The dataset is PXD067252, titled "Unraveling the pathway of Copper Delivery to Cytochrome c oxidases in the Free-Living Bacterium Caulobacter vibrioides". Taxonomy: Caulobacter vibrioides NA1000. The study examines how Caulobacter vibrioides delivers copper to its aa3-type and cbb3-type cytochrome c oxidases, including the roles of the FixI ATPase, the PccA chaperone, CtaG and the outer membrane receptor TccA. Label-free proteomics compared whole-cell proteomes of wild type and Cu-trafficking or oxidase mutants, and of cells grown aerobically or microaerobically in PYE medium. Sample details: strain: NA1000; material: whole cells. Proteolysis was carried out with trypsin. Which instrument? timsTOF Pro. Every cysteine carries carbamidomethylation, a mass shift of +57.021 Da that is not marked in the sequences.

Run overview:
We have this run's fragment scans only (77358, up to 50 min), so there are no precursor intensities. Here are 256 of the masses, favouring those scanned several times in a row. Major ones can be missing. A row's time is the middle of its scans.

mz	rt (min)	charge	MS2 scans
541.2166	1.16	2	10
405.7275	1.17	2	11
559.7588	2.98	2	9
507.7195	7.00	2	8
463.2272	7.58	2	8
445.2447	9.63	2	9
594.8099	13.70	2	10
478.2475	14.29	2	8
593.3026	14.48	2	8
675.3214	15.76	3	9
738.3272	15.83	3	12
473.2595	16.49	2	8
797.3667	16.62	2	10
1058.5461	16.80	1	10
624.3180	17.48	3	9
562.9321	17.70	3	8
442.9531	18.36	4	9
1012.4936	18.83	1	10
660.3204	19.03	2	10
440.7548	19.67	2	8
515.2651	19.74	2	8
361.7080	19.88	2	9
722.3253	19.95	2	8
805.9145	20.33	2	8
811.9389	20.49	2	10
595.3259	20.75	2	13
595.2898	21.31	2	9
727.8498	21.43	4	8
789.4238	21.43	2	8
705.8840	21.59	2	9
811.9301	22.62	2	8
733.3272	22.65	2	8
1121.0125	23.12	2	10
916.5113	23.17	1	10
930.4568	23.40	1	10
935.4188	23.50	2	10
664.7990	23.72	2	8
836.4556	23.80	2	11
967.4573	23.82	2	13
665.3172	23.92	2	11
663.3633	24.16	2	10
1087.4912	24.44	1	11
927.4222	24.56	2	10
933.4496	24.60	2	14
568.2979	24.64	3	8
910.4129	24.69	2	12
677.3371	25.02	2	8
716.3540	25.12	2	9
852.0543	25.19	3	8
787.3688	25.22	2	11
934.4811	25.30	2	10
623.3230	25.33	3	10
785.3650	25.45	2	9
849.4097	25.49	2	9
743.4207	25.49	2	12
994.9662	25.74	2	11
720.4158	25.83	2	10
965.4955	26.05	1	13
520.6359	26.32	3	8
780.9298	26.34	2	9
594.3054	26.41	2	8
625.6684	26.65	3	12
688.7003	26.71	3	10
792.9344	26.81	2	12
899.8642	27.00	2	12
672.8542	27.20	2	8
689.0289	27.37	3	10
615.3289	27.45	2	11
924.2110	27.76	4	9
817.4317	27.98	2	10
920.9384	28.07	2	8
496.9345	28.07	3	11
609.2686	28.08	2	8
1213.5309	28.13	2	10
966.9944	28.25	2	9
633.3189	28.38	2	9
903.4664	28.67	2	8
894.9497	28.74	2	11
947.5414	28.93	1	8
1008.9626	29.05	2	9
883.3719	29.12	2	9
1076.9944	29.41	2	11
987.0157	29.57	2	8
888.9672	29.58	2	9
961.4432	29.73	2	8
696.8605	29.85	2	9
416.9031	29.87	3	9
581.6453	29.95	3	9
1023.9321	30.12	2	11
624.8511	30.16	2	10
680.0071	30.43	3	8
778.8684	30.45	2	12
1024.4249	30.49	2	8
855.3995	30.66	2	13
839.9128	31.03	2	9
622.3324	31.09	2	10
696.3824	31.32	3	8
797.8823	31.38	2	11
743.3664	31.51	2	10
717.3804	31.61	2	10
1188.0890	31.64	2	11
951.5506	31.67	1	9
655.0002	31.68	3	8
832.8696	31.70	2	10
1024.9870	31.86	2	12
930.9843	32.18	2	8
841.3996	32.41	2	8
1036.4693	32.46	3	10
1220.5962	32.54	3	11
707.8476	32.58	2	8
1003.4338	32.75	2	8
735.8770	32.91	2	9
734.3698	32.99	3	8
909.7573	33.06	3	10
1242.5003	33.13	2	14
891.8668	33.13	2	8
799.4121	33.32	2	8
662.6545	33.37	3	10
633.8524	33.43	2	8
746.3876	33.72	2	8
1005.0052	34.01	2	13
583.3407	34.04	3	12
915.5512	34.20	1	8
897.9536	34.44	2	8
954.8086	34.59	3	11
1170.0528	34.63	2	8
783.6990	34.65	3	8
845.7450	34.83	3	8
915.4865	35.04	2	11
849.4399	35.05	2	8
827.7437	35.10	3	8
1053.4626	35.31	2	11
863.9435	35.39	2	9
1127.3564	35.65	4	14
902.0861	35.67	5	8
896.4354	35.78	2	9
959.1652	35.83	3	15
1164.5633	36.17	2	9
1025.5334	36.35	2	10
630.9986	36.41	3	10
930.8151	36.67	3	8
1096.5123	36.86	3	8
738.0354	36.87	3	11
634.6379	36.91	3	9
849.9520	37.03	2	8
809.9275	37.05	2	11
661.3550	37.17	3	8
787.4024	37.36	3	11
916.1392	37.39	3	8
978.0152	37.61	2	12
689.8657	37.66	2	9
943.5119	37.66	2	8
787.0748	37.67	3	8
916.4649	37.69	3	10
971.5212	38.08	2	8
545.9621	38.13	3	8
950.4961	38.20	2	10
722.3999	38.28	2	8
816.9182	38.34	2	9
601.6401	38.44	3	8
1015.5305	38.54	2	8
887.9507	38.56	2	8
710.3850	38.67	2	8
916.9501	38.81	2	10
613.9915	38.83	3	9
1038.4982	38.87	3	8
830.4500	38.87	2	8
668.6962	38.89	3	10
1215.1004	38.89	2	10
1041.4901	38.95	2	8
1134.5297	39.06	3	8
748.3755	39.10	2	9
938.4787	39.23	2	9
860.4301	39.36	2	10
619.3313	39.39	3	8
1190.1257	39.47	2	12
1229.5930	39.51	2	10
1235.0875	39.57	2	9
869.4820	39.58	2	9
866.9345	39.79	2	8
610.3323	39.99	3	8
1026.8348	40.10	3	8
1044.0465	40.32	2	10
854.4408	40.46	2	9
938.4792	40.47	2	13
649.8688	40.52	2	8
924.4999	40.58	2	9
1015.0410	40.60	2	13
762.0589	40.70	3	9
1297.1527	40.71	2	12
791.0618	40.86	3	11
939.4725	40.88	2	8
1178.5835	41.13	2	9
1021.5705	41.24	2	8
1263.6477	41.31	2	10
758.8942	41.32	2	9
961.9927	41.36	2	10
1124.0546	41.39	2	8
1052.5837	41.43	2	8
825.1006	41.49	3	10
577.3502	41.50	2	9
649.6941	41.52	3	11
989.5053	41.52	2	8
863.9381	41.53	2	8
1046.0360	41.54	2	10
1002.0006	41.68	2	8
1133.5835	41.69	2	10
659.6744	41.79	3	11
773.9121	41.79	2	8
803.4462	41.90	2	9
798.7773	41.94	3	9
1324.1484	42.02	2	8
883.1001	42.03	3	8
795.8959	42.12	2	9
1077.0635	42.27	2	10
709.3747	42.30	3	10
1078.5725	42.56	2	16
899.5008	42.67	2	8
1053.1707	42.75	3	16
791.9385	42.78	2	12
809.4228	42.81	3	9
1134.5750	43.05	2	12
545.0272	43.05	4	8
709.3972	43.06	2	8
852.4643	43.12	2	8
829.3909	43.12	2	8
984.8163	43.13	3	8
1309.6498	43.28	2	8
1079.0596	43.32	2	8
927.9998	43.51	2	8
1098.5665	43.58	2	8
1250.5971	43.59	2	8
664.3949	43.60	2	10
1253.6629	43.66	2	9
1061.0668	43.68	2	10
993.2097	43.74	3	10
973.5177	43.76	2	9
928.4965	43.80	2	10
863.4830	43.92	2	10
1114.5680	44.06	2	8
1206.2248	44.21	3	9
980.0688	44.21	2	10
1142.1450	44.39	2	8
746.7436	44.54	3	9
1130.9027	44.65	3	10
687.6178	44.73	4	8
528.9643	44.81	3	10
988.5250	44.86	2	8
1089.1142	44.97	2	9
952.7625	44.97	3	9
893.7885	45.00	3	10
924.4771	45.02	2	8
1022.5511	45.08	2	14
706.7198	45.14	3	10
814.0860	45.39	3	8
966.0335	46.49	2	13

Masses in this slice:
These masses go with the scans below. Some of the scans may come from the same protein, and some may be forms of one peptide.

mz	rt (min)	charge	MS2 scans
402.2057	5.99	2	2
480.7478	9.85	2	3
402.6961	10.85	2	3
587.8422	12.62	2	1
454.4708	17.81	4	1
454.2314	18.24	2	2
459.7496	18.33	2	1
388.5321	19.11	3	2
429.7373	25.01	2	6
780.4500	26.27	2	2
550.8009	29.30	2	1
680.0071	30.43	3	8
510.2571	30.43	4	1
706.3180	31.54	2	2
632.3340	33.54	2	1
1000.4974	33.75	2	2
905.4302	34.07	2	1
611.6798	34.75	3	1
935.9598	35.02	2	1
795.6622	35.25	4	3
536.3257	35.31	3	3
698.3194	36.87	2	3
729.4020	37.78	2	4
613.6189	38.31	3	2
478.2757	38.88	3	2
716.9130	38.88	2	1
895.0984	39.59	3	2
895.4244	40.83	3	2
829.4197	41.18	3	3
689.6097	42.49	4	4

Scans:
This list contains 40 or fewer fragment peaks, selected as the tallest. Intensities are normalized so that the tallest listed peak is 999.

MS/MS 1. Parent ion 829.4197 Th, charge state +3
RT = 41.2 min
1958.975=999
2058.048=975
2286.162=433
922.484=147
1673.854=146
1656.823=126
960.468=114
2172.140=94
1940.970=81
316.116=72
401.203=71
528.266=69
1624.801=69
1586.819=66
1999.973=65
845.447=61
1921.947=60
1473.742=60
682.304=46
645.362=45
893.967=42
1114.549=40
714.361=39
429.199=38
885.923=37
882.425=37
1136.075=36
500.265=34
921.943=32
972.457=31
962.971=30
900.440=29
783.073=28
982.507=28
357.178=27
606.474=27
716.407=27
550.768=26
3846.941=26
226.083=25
Annotated peaks:
  316.116 b3
  401.203 a4
  429.199 b4
  528.266 b5
  645.362 y6
  682.304 b7-H2O
  714.361 b13++
  716.407 y7
  845.447 y8
  882.425 b9-H2O
  885.923 b16++
  893.967 y16++
  900.440 b9
  922.484 y17++
  960.468 y9
  962.971 b18-H2O++
  1473.742 y13
  1586.819 y14
  1624.801 b15-NH3
  1656.823 y15-NH3
  1673.854 y15
  1940.970 y18-H2O
  1958.975 y18
  1999.973 b19
  2058.048 y19
  2286.162 y21
Proposed sequence: AEDLVDGLSIREEVDEATGIAQR (prob. 0.99)
From: DNA-directed RNA polymerase subunit beta' (rpoC, Q9AAU1)

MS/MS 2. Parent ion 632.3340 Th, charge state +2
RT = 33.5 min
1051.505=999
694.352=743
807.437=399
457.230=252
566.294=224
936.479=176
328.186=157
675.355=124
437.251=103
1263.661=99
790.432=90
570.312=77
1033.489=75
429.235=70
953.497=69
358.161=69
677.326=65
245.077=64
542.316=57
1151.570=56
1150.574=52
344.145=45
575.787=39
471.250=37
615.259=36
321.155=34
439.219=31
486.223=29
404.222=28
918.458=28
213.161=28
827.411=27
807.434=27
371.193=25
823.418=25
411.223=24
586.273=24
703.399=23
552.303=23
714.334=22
Annotated peaks:
  213.161 b2
  245.077 int. DE
  321.155 y2-NH3
  328.186 b3
  344.145 int. VDE
  358.161 int. DEI
  371.193 int. EIQ
  404.222 y6++
  429.235 a4
  437.251 y3
  439.219 b4-H2O
  457.230 b4
  486.223 int. DEIQ
  542.316 a5
  552.303 b5-H2O
  566.294 y4
  570.312 b5
  575.787 y9++
  677.326 y5-NH3
  694.352 y5
  807.437 y6
  827.411 b7
  918.458 y7-H2O
  936.479 y7
  1033.489 y8-H2O
  1051.505 y8
  1150.574 y9
  1151.570 y9 iso1
  1263.661 prec
Proposed sequence: LVDEIQEVYR (prob. 0.99)
From: DNA-directed RNA polymerase subunit beta' (rpoC, Q9AAU1)

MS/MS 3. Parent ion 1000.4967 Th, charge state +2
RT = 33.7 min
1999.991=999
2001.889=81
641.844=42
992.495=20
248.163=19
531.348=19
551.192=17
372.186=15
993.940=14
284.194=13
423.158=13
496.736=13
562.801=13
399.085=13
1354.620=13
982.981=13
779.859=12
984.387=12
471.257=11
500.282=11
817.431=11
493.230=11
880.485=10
Annotated peaks:
  248.163 y2
  496.736 b8++
  531.348 y5
  779.859 y13++
  880.485 y8
  1354.620 b11
  1999.991 prec
Proposed sequence: KLAEEYEQ[+0.9840]QYADGLITK (prob. 0.50); alternatively KLAEEYEQQ[+0.9840]YADGLITK (prob. 0.30)
Too few site-determining ions to place the modification firmly.
From: DNA-directed RNA polymerase subunit beta' (rpoC, Q9AAU1), if the peptide is right

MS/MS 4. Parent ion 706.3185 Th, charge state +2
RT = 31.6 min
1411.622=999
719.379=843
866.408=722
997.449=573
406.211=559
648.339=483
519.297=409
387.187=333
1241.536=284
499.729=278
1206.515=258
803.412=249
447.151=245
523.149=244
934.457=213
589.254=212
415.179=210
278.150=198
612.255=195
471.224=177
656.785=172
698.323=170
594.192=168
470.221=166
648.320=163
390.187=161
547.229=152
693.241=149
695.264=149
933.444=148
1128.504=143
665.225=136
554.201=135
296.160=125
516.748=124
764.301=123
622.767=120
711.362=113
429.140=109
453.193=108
Annotated peaks:
  278.150 y2
  387.187 a4
  406.211 y3
  415.179 b4
  447.151 int. ADEM
  519.297 y4
  523.149 int. DEMM[+15.9949]
  612.255 y10-H2O++
  648.339 y5
  656.785 y11++
  719.379 y6
  764.301 b7
  866.408 y7
  997.449 y8
  1241.536 y10
  1411.622 prec
Proposed sequence: VADEMM[+15.9949]AELQMK (prob. 0.98)
From: DNA-directed RNA polymerase subunit beta' (rpoC, Q9AAU1)

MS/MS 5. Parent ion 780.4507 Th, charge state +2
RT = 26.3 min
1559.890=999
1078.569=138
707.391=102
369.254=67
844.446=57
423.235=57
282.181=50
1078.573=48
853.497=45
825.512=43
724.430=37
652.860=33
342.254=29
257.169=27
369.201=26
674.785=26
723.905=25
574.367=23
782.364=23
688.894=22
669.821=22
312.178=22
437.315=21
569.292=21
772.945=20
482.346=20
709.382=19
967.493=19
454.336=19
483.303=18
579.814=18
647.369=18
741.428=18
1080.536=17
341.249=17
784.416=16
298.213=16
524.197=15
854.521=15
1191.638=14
Annotated peaks:
  298.213 int. ALL
  312.178 y2
  369.201 y3
  369.254 b4
  652.860 y11++
  707.391 y6
  723.905 y13++
  844.446 y7
  853.497 b8
  1078.569 y9
  1191.638 y10
  1559.890 prec
Proposed sequence: IAALLPHHPQIGHR (prob. 0.99)
From: DNA-directed RNA polymerase subunit beta' (rpoC, Q9AAU1)

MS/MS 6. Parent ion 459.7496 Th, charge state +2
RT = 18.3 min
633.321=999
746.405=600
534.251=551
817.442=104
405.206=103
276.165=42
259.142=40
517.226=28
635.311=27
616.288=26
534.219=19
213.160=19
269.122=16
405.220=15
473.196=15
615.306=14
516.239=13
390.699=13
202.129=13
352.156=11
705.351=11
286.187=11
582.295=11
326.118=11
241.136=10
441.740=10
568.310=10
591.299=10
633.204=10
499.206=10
Annotated peaks:
  213.160 int. IV
  259.142 y2-NH3
  276.165 y2
  405.206 y3
  516.239 y4-H2O
  517.226 y4-NH3
  534.251 y4
  615.306 y5-H2O
  616.288 y5-NH3
  633.321 y5
  746.405 y6
  817.442 y7
Proposed sequence: TAIVEETR (prob. 0.99)
From: DNA-directed RNA polymerase subunit beta' (rpoC, Q9AAU1)

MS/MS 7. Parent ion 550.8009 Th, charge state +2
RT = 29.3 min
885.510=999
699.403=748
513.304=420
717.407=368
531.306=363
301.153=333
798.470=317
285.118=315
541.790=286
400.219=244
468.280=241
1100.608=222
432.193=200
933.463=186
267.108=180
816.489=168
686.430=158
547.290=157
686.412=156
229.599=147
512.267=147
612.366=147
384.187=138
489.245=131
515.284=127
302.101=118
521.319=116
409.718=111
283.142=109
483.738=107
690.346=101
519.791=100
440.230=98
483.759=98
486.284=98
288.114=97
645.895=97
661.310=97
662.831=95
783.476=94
Annotated peaks: no assignments
Proposed sequence: not identified

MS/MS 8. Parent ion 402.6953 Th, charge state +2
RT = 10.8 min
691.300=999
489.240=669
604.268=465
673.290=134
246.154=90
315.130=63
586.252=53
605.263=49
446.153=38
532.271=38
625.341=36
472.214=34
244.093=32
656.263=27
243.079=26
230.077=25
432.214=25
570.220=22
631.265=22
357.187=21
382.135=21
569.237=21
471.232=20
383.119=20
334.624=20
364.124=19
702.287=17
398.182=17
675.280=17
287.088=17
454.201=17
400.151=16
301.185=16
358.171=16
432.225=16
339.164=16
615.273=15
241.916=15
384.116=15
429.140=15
Annotated peaks:
  230.077 int. N[+0.9840]GG
  244.093 int. GGE
  246.154 y2
  315.130 int. GGEA
  357.187 y3-H2O
  358.171 y3-NH3
  432.225 y4
  471.232 y5-H2O
  472.214 y5-NH3
  489.240 y5
  586.252 y6-H2O
  604.268 y6
  673.290 y7-H2O
  691.300 y7
Proposed sequence: LSN[+0.9840]GGEAR (prob. 0.99)
From: DNA-directed RNA polymerase subunit beta' (rpoC, Q9AAU1)

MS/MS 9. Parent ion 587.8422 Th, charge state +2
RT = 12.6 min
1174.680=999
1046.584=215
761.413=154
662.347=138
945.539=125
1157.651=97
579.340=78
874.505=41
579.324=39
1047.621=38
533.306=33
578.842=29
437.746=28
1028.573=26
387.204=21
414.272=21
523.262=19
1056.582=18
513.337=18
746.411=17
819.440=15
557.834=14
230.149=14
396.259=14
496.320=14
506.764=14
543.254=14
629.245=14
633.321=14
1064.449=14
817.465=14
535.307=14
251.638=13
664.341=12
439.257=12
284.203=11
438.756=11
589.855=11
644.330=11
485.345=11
Annotated peaks:
  230.149 b2
  396.259 b4-H2O
  414.272 b4
  437.746 y7++
  485.345 a5
  496.320 b5-NH3
  513.337 b5
  533.306 y4
  578.842 prec-H2O++
  579.324 prec-NH3++
  644.330 y5-H2O
  662.347 y5
  761.413 y6
  874.505 y7
  945.539 y8
  1028.573 b9
  1046.584 y9
  1174.680 prec
Proposed sequence: KTAIVEETRK (prob. 0.99)
From: DNA-directed RNA polymerase subunit beta' (rpoC, Q9AAU1)

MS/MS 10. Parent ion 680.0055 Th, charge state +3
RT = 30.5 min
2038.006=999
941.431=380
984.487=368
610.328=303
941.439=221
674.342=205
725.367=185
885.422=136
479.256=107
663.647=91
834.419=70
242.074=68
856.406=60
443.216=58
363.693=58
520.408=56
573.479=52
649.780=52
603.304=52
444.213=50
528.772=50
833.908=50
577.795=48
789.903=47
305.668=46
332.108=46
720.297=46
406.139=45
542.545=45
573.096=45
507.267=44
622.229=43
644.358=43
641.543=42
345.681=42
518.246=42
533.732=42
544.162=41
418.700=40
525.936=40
Annotated peaks:
  242.074 b3-H2O
  305.668 y5++
  332.108 int. SED
  418.700 y7-H2O++
  443.216 b9++
  610.328 y5
  885.422 b9
  941.431 y8
  984.487 b10
  2038.006 prec
Proposed sequence: GSDLRPAMGVLSEDGSYKR (prob. 0.90)
From: DNA-directed RNA polymerase subunit beta' (rpoC, Q9AAU1)

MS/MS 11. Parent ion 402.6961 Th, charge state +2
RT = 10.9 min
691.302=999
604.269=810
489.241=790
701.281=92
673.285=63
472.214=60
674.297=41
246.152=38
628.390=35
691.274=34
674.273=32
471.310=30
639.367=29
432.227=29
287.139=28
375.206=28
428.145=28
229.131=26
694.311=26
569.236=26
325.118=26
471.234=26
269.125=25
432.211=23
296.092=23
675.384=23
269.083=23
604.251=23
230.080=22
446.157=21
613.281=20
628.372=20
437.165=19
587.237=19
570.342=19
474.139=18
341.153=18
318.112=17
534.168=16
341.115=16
Same precursor as scan 8 and at about the same time. Shared peaks include scan 8's y5, y6 and y7.
Annotated peaks:
  229.131 y2-NH3
  230.080 int. N[+0.9840]GG
  471.234 y5-H2O
  472.214 y5-NH3
  489.241 y5
  587.237 y6-NH3
  604.269 y6
  673.285 y7-H2O
  674.273 y7-NH3
  691.302 y7
Proposed sequence: LSN[+0.9840]GGEAR (prob. 0.99)
From: DNA-directed RNA polymerase subunit beta' (rpoC, Q9AAU1)

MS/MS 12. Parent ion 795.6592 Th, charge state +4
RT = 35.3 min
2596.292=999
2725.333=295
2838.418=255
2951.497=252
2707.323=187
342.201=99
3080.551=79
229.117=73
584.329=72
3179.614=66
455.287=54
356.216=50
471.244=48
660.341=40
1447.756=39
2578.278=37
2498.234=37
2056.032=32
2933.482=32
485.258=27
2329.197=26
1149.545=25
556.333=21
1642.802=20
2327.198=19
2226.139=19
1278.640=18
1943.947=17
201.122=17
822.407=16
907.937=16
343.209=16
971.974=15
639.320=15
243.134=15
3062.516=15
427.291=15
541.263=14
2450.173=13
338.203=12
Annotated peaks:
  201.122 a2
  229.117 b2
  243.134 int. EI
  342.201 b3
  356.216 int. EIL
  427.291 a4
  455.287 b4
  485.258 int. EILE
  541.263 int. PGDTGL
  556.333 a5
  584.329 b5
  639.320 y10++
  907.937 y15++
  971.974 y16++
  1149.545 y9
  1642.802 y13
  2056.032 y17
  2226.139 y19
  2327.198 y20
  2578.278 y23-H2O
  2596.292 y23
  2707.323 y24-H2O
  2725.333 y24
  2838.418 y25
  2933.482 y26-H2O
  2951.497 y26
  3062.516 y27-H2O
  3080.551 y27
  3179.614 prec
Proposed sequence: VEILEPGDTGLIKGDHLDKPEFDKEQEK (prob. 0.90)
From: DNA-directed RNA polymerase subunit beta' (rpoC, Q9AAU1)

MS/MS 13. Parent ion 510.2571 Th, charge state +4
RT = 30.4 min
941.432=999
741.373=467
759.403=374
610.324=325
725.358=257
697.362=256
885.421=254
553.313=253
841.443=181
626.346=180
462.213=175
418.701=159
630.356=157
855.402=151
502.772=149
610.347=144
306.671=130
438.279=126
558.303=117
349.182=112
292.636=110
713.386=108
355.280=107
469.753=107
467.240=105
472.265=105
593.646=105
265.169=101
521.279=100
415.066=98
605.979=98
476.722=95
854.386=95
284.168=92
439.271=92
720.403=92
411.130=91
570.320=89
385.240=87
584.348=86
Same neutral mass as scan 10, in a different charge state and at about the same time. Shared peaks include scan 10's b9, y5 and y8.
Annotated peaks:
  349.182 b7++
  418.701 y7-H2O++
  438.279 int. LRPA
  462.213 y8-H2O++
  553.313 y4
  593.646 y16+++
  610.324 y5
  697.362 b7
  725.358 y6
  854.386 y7
  885.421 b9
  941.432 y8
Proposed sequence: GSDLRPAMGVLSEDGSYKR (prob. 0.90)
From: DNA-directed RNA polymerase subunit beta' (rpoC, Q9AAU1)

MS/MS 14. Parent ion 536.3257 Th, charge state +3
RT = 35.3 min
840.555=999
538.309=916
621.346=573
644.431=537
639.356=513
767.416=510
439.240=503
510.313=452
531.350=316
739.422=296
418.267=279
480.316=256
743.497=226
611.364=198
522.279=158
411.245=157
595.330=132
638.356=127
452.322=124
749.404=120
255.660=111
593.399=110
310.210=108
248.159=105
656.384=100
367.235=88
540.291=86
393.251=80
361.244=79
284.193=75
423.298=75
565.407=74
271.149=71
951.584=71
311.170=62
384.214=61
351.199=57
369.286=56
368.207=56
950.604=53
Annotated peaks:
  248.159 y2
  271.149 b3
  310.210 int. PVL
  361.244 y3
  368.207 b4
  384.214 b8++
  411.245 a5
  418.267 y4
  423.298 int. PVLL
  439.240 b5
  480.316 int. PVLLG
  510.313 a6
  531.350 y5
  538.309 b6
  593.399 int. PVLLGI
  611.364 a7
  621.346 b7-H2O
  639.356 b7
  644.431 y6
  739.422 a8
  743.497 y7
  749.404 b8-H2O
  767.416 b8
  840.555 y8
  950.604 y9-H2O
  951.584 y9-NH3
Proposed sequence: GGRPAVTQPVLLGITK (prob. 0.99)
From: DNA-directed RNA polymerase subunit beta' (rpoC, Q9AAU1)

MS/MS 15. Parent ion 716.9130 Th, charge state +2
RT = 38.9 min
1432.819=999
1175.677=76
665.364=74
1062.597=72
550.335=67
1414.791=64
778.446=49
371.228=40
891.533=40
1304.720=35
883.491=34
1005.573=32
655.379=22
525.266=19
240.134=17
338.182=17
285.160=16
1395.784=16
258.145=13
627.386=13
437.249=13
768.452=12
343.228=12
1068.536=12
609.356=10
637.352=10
Annotated peaks:
  240.134 b2-H2O
  258.145 b2
  338.182 y2
  371.228 b3
  437.249 y3
  525.266 b5-NH3
  550.335 y4
  627.386 a6
  655.379 b6
  665.364 y5
  768.452 b7
  778.446 y6
  883.491 b8
  891.533 y7
  1005.573 y8
  1062.597 y9
  1175.677 y10
  1304.720 y11
  1432.819 prec
Proposed sequence: KEIGNLIDIVYR (prob. 0.99)
From: DNA-directed RNA polymerase subunit beta' (rpoC, Q9AAU1)

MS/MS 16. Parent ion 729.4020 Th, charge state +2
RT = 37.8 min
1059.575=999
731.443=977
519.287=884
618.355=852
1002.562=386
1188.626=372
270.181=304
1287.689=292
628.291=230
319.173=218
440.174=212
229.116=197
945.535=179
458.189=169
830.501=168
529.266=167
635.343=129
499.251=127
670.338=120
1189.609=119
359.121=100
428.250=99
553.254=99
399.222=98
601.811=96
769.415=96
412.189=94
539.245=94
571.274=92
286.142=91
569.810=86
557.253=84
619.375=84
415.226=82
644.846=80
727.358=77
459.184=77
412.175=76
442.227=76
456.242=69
Annotated peaks:
  229.116 int. VE
  270.181 b3
  319.173 y3
  359.121 int. EGGD
  399.222 b4
  415.226 y4-NH3
  428.250 a5
  456.242 b5
  519.287 y5
  618.355 y6
  628.291 b7
  635.343 y13-H2O++
  727.358 b8
  731.443 y7
  830.501 y8
  945.535 y9
  1002.562 y10
  1059.575 y11
  1188.626 y12
  1287.689 y13
Proposed sequence: AVVEGGDVLVSLGSR (prob. 0.99)
From: DNA-directed RNA polymerase subunit beta' (rpoC, Q9AAU1)

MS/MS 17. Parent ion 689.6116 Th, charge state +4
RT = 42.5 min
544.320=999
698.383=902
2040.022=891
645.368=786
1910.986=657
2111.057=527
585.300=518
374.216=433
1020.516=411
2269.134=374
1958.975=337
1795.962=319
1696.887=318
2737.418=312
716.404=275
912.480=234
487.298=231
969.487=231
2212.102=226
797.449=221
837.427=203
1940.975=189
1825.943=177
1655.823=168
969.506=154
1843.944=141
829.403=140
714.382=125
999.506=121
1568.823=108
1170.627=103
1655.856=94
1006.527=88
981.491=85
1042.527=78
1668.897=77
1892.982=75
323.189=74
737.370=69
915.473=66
Against scan 1, the neutral mass is about 269.18 Da heavier. The peaks in common include scan 1's y6, y7 and y18. Moved by the same mass, divided by the ion's charge: that scan's b3 to 585.300 (b5 here), b4 to 698.383 (b6 here), b5 to 797.449 (b7 here), b16++ to 1020.516 (b18++ here), b19 to 2269.134 (b21 here).
Annotated peaks:
  323.189 y6++
  374.216 y3
  487.298 y4
  544.320 y5
  585.300 b5
  645.368 y6
  698.383 b6
  716.404 y7
  737.370 y13++
  797.449 b7
  837.427 y15++
  912.480 b8
  969.506 b9
  1020.516 b18++
  1042.527 y10-NH3
  1655.823 y15-H2O
  1668.897 a15
  1696.887 b15
  1795.962 b16
  1825.943 y17-H2O
  1843.944 y17
  1892.982 b17-H2O
  1910.986 b17
  1940.975 y18-H2O
  1958.975 y18
  2040.022 b18
  2111.057 b19
  2212.102 b20
  2269.134 b21
Proposed sequence: IRAEDLVDGLSIREEVDEATGIAQR (prob. 0.99)
From: DNA-directed RNA polymerase subunit beta' (rpoC, Q9AAU1)

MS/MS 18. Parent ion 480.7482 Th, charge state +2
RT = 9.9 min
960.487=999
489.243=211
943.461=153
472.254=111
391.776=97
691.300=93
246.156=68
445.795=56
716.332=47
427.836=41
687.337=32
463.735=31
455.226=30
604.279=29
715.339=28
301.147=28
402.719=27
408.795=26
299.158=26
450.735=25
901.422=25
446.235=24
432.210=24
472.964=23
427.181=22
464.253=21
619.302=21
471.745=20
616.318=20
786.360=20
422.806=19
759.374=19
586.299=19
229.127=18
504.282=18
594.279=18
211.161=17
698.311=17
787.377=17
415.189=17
Against scan 11, this peptide measures about 156.10 Da heavier. Shared peaks include that scan's y5, y6 and y7.
Annotated peaks:
  229.127 y2-NH3
  246.156 y2
  415.189 y4-NH3
  455.226 b4-NH3
  471.745 prec-H2O++
  472.254 b4
  489.243 y5
  586.299 b6
  604.279 y6
  691.300 y7
  698.311 b7-NH3
  715.339 b7
  786.360 b8
  960.487 prec
Proposed sequence: RLSN[+0.9840]GGEAR (prob. 0.99)
From: DNA-directed RNA polymerase subunit beta' (rpoC, Q9AAU1)

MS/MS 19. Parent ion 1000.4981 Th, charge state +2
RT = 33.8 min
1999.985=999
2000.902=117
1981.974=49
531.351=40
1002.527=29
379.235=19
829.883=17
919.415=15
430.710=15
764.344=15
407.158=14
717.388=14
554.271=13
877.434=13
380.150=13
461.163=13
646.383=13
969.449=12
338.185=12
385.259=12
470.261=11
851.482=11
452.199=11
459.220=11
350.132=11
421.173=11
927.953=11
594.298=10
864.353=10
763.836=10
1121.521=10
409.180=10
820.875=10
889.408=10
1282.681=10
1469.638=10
Annotated peaks:
  531.351 y5
  554.271 b5-NH3
  646.383 y6
  763.836 b13++
  764.344 b13++ iso1
  927.953 y16-NH3++
  1469.638 b12
  1999.985 prec
Proposed sequence: KLAEEYEQ[+0.9840]QYADGLITK (prob. 0.30); alternatively KLAEEYEQQ[+0.9840]YADGLITK (prob. 0.25)
Too few site-determining ions to place the modification firmly.
From: DNA-directed RNA polymerase subunit beta' (rpoC, Q9AAU1), if the peptide is right

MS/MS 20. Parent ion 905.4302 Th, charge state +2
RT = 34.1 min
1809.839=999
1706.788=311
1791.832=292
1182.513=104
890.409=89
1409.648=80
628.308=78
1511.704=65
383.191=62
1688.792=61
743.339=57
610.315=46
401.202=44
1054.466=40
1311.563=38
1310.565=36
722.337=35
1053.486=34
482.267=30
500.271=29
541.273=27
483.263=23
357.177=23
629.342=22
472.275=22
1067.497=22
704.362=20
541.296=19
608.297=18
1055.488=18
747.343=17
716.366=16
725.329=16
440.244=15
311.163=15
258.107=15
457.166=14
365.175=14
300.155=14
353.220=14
Annotated peaks:
  300.155 b3
  357.177 int. VQE
  383.191 b4-H2O
  401.202 b4
  440.244 y4
  472.275 a5
  482.267 b5-H2O
  500.271 b5
  610.315 b6-H2O
  628.308 y6
  725.329 y7-H2O
  743.339 y7
  747.343 y13-NH3++
  890.409 y8
  1053.486 y9
  1067.497 b9
  1182.513 b10
  1310.565 y11
  1311.563 y11 iso1
  1409.648 y12
  1809.839 prec
Proposed sequence: EGLTVQEYFN[+0.9840]STHGAR (prob. 0.98)
From: DNA-directed RNA polymerase subunit beta' (rpoC, Q9AAU1)

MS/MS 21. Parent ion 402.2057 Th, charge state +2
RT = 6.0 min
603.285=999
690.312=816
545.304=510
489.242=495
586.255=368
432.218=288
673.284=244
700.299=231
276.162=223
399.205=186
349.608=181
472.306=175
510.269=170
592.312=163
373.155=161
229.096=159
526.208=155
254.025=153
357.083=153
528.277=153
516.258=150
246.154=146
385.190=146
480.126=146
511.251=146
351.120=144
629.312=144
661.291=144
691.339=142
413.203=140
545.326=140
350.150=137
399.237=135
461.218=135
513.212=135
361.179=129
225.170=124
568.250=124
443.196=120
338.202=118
Against scan 8, this peptide measures about 0.98 Da lighter. Recurring here: that scan's y2, y4 and y5. Shifted by that mass: that scan's y6 to 603.285, y7 to 690.312.
Annotated peaks:
  246.154 y2
  432.218 y4
  489.242 y5
  586.255 y6-NH3
  603.285 y6
  673.284 y7-NH3
  690.312 y7
Proposed sequence: LSNGGEAR (prob. 0.99)
From: DNA-directed RNA polymerase subunit beta' (rpoC, Q9AAU1)

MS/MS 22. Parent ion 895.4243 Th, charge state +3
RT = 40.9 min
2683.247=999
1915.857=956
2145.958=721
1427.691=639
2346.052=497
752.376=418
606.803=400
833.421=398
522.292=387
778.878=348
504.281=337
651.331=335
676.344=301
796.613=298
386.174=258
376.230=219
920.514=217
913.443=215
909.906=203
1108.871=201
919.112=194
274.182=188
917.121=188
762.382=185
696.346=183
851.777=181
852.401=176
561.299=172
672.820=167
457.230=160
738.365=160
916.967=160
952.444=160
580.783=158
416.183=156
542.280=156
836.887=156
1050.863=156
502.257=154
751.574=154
Annotated peaks:
  274.182 y2
  457.230 b9++
  542.280 b11++
  561.299 y5
  606.803 b12++
  696.346 b7-H2O
  762.382 y7
  778.878 b15-H2O++
  833.421 y8
  852.401 b16-H2O++
  913.443 b9
  952.444 b18-H2O++
  1427.691 b14
Proposed sequence: TFHIGGTAQVAEQSFFEASNEGTVR picked at isotope +1 (prob. 0.65); alternatively TFHIGGTAQVAEQ[+0.9840]SFFEASNEGTVR (prob. 0.10)
A deamidated peptide is hard to tell from a heavier isotope of the unmodified one.
From: DNA-directed RNA polymerase subunit beta' (rpoC, Q9AAU1), if the peptide is right

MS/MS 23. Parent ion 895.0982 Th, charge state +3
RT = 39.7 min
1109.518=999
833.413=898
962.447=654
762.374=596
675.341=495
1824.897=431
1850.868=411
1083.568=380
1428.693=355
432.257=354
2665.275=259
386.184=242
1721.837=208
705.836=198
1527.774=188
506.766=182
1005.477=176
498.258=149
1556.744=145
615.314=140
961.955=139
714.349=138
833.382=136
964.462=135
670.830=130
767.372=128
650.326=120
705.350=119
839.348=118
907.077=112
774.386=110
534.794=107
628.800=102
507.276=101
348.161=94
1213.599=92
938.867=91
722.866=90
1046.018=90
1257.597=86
Annotated peaks:
  386.184 b3
  432.257 y4
  498.258 b10-NH3++
  506.766 b10++
  628.800 y11++
  670.830 b13++
  675.341 y6
  705.350 b14-H2O++
  705.836 b14-NH3++
  714.349 b7
  762.374 y7
  767.372 b8-H2O
  833.413 y8
  962.447 y9
  1083.568 b11
  1109.518 y10
  1556.744 b15-H2O
  1721.837 b16
  1850.868 b17
Proposed sequence: TFHIGGTAQVAEQSFFEASNEGTVR (prob. 0.99)
From: DNA-directed RNA polymerase subunit beta' (rpoC, Q9AAU1)

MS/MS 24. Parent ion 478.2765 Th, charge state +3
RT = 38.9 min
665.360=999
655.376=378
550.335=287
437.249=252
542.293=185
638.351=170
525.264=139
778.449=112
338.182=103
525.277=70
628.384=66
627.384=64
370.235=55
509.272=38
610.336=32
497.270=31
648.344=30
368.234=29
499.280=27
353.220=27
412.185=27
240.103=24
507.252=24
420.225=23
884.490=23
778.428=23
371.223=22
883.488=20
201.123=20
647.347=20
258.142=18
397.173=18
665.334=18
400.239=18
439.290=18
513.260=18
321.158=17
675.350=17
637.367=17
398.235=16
The same neutral mass as scan 15, at another charge and at about the same time. The peaks in common include scan 15's b3, b6, b8, y2, y3, y4, y5 and y6.
Annotated peaks:
  258.142 b2
  321.158 y2-NH3
  338.182 y2
  353.220 b3-H2O
  371.223 b3
  420.225 y3-NH3
  437.249 y3
  525.264 b5-NH3
  542.293 b5
  550.335 y4
  627.384 a6
  637.367 b6-H2O
  638.351 b6-NH3
  647.347 y5-H2O
  648.344 y5-NH3
  655.376 b6
  665.360 y5
  778.449 y6
  883.488 b8
Proposed sequence: KEIGNLIDIVYR (prob. 0.99)
From: DNA-directed RNA polymerase subunit beta' (rpoC, Q9AAU1)

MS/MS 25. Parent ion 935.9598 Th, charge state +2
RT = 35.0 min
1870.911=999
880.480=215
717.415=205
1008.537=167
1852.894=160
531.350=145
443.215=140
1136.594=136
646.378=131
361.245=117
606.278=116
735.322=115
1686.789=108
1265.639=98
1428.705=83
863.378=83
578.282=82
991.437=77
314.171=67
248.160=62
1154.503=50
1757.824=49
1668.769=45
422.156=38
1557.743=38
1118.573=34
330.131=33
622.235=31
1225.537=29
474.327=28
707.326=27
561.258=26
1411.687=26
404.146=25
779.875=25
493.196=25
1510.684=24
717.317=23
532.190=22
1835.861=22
Annotated peaks:
  248.160 y2
  314.171 b3
  330.131 int. AEE
  361.245 y3
  404.146 int. EEY-H2O
  422.156 int. EEY
  443.215 b4
  474.327 y4
  493.196 int. AEEY
  531.350 y5
  578.282 a5
  606.278 b5
  646.378 y6
  707.326 a6
  717.317 b6-H2O
  717.415 y7
  735.322 b6
  863.378 b7
  880.480 y8
  991.437 b8
  1008.537 y9
  1136.594 y10
  1154.503 b9
  1225.537 b10
  1265.639 y11
  1411.687 y12-NH3
  1428.705 y12
  1510.684 b13
  1557.743 y13
  1668.769 y14-H2O
  1686.789 y14
  1757.824 y15
  1870.911 prec
Proposed sequence: LAEEYEQQYADGLITK (prob. 0.99)
From: DNA-directed RNA polymerase subunit beta' (rpoC, Q9AAU1)

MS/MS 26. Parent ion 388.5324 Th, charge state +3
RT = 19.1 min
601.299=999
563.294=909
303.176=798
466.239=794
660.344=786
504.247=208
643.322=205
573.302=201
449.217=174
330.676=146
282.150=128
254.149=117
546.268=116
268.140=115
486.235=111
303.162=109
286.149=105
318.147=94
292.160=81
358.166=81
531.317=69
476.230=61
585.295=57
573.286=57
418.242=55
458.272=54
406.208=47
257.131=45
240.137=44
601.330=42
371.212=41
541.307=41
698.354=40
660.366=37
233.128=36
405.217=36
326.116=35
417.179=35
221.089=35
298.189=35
Annotated peaks:
  282.150 y5++
  286.149 y3-NH3
  303.176 y3
  318.147 int. PYG
  330.676 y6++
  449.217 y4-NH3
  466.239 y4
  486.235 b4-H2O
  504.247 b4
  546.268 y5-NH3
  563.294 y5
  573.302 a5
  601.299 b5
  643.322 y6-NH3
  660.344 y6
  698.354 b6
Proposed sequence: [-18.0106]-ETYKPPYGAR (prob. 0.40)
From: DNA-directed RNA polymerase subunit beta' (rpoC, Q9AAU1), if the peptide is right

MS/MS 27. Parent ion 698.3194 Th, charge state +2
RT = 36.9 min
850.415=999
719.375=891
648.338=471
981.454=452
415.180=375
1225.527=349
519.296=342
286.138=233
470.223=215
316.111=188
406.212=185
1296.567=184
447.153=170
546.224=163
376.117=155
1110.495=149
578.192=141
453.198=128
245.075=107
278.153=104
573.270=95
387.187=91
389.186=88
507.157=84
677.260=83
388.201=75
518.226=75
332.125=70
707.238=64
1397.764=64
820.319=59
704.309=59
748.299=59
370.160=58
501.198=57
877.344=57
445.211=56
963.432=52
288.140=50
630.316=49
Against scan 4, this peptide measures about 16.00 Da lighter. The peaks in common include scan 4's b4, y2, y3, y4, y5 and y6. Shifted by that mass: that scan's b7 to 748.299, y7 to 850.415, y8 to 981.454, y10 to 1225.527.
Annotated peaks:
  245.075 int. DE
  278.153 y2
  286.138 b3
  316.111 int. ADE
  332.125 int. MAE
  376.117 int. DEM
  387.187 a4
  388.201 y3-H2O
  389.186 y3-NH3
  406.212 y3
  415.180 b4
  445.211 int. MAEL
  447.153 int. ADEM
  507.157 int. DEMM
  518.226 a5
  519.296 y4
  546.224 b5
  648.338 y5
  677.260 b6
  719.375 y6
  748.299 b7
  850.415 y7
  877.344 b8
  963.432 y8-H2O
  981.454 y8
  1110.495 y9
  1225.527 y10
  1296.567 y11
Proposed sequence: VADEMMAELQMK (prob. 0.99)
From: DNA-directed RNA polymerase subunit beta' (rpoC, Q9AAU1)

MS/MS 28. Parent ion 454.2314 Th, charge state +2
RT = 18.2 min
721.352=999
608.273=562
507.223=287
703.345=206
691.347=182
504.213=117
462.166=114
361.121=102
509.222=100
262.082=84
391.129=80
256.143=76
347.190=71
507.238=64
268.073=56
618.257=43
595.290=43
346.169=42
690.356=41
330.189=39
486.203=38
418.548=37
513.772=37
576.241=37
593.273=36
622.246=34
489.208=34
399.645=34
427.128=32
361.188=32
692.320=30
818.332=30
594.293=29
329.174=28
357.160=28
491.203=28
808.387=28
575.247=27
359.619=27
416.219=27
Annotated peaks:
  347.190 y3
  361.121 int. CEA
  361.188 y6++
  391.129 int. TCE
  462.166 int. TCEA
  489.208 y4-H2O
  504.213 int. LTCE
  507.223 y4
  608.273 y5
  703.345 y6-H2O
  721.352 y6
Proposed sequence: SVLTCEAK (prob. 0.98)
From: DNA-directed RNA polymerase subunit beta' (rpoC, Q9AAU1)

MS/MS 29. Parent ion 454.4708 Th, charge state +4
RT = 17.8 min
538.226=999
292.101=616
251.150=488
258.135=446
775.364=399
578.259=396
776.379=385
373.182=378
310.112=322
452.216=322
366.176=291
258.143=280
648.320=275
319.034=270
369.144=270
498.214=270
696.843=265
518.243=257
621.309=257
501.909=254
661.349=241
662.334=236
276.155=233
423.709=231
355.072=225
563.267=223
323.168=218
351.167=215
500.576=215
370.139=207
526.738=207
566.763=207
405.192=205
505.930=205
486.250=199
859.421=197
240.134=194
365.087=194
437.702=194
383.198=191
Annotated peaks:
  251.150 int. HL
  258.143 y2-H2O
  276.155 y2
  292.101 b3-H2O
  310.112 b3
  366.176 int. DHL
  373.182 b7-H2O++
  405.192 b4-H2O
  437.702 b8-H2O++
  518.243 y8-NH3++
  526.738 y8++
  538.226 b5
  566.763 y9-NH3++
  648.320 b6-H2O
  661.349 y5
  696.843 y11++
  776.379 y6
Proposed sequence: GDHLDKPEFDKEQEK (prob. 0.99)
From: DNA-directed RNA polymerase subunit beta' (rpoC, Q9AAU1)

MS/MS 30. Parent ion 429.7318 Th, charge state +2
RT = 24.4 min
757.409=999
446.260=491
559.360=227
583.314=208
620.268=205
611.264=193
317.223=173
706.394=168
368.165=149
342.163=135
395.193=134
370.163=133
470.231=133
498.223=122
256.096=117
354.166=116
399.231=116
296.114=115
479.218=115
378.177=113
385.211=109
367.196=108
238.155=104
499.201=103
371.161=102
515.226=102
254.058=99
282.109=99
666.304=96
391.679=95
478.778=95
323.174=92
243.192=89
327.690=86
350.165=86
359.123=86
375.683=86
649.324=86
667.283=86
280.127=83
Annotated peaks:
  282.109 b3-H2O
  317.223 y3
  395.193 b4-H2O
  446.260 y4
  757.409 y7
Proposed sequence: TDT[-18.0106]LEGLK (prob. 0.20); alternatively TD[-18.0106]TLEGLK (prob. 0.10); alternatively T[-18.0106]DTLEGLK (prob. 0.05)
Too few site-determining ions to place the modification firmly.
From: DNA-directed RNA polymerase subunit beta' (rpoC, Q9AAU1), if the peptide is right

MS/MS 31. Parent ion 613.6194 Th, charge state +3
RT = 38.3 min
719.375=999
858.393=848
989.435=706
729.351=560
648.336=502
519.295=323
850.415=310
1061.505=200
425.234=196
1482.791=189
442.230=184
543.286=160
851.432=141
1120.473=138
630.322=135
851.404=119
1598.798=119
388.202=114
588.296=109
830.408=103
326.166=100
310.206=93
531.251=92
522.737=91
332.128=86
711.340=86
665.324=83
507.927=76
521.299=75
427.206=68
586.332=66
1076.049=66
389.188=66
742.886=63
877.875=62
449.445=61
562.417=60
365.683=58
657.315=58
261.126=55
Relative to scan 27, this peptide measures about 443.21 Da heavier. Recurring here: scan 27's y4, y5, y6 and y7. Moved by the same mass: that scan's b3 to 729.351 (b7 here), b4 to 858.393 (b8 here), b5 to 989.435 (b9 here), b6 to 1120.473 (b10 here).
Annotated peaks:
  261.126 y2-NH3
  332.128 int. MAE
  388.202 y3-H2O
  389.188 y3-NH3
  442.230 int. AELQ
  519.295 y4
  543.286 b5
  630.322 y5-H2O
  648.336 y5
  711.340 b7-H2O
  719.375 y6
  729.351 b7
  850.415 y7
  858.393 b8
  989.435 b9
  1120.473 b10
Proposed sequence: ATDRVADEMMAELQMK (prob. 0.90)
From: DNA-directed RNA polymerase subunit beta' (rpoC, Q9AAU1)

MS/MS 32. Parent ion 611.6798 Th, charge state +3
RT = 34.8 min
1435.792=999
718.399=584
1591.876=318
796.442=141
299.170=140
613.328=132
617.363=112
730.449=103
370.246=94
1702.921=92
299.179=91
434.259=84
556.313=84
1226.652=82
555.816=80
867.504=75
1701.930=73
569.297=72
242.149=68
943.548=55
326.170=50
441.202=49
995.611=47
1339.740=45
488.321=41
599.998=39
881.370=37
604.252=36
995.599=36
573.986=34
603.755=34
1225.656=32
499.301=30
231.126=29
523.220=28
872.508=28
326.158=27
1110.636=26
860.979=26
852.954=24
Annotated peaks:
  242.149 b2
  299.170 b3
  326.170 int. PIN[+0.9840]
  370.246 y3-NH3
  434.259 y7++
  488.321 y4
  555.816 y9++
  556.313 y9++ iso1
  569.297 int. PIN[+0.9840]DK
  573.986 y15+++
  613.328 y10++
  617.363 y5
  718.399 y12++
  730.449 y6
  796.442 y14++
  867.504 y7
  995.599 y8
  1110.636 y9
  1225.656 y10
  1435.792 y12
  1591.876 y14
  1701.930 y15-H2O
  1702.921 y15-NH3
Proposed sequence: LQGVPIN[+0.9840]DKHIETIVR (prob. 0.99)
From: DNA-directed RNA polymerase subunit beta' (rpoC, Q9AAU1)

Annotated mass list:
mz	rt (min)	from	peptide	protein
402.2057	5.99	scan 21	LSNGGEAR	rpoC
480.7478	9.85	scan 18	RLSN[+0.9840]GGEAR	rpoC
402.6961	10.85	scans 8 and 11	LSN[+0.9840]GGEAR	rpoC
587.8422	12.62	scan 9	KTAIVEETRK	rpoC
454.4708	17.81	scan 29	GDHLDKPEFDKEQEK	rpoC
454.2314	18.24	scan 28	SVLTCEAK	rpoC
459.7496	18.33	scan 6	TAIVEETR	rpoC
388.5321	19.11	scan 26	[-18.0106]-ETYKPPYGAR (only a guess)	rpoC, if the peptide is right
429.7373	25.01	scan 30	TDT[-18.0106]LEGLK (only a guess)	rpoC, if the peptide is right
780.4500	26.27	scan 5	IAALLPHHPQIGHR	rpoC
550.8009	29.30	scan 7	unassigned	-
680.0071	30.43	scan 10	GSDLRPAMGVLSEDGSYKR	rpoC
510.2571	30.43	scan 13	GSDLRPAMGVLSEDGSYKR	rpoC
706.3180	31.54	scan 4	VADEMM[+15.9949]AELQMK	rpoC
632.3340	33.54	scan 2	LVDEIQEVYR	rpoC
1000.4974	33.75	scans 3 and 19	KLAEEYEQ[+0.9840]QYADGLITK (uncertain)	rpoC, if the peptide is right
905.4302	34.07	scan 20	EGLTVQEYFN[+0.9840]STHGAR	rpoC
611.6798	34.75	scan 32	LQGVPIN[+0.9840]DKHIETIVR	rpoC
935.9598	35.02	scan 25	LAEEYEQQYADGLITK	rpoC
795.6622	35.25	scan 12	VEILEPGDTGLIKGDHLDKPEFDKEQEK	rpoC
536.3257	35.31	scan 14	GGRPAVTQPVLLGITK	rpoC
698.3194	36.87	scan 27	VADEMMAELQMK	rpoC
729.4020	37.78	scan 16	AVVEGGDVLVSLGSR	rpoC
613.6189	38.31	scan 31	ATDRVADEMMAELQMK	rpoC
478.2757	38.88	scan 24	KEIGNLIDIVYR	rpoC
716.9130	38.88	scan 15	KEIGNLIDIVYR	rpoC
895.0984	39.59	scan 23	TFHIGGTAQVAEQSFFEASNEGTVR	rpoC
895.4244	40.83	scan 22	TFHIGGTAQVAEQSFFEASNEGTVR picked at isotope +1 (uncertain)	rpoC, if the peptide is right
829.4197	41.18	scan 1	AEDLVDGLSIREEVDEATGIAQR	rpoC
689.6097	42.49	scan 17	IRAEDLVDGLSIREEVDEATGIAQR	rpoC

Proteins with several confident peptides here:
- Scans 1, 2, 4, 5, 6, 8, 9, 10, 11, 12, 13, 14, 15, 16, 17, 18, 20, 21, 23, 24, 25, 27, 28, 29, 31 and 32: 21 peptides of DNA-directed RNA polymerase subunit beta' (rpoC, Q9AAU1). These scans cover residues 577-590, 599-610, 650-675, 689-704, 761-776, 820-834, 880-887, 930-954, 1028-1052, 1063-1089, 1229-1254, 1260-1287 and 1292-1307 of its 1396 residues. Scans 3, 19, 22, 26 and 30 may belong here too.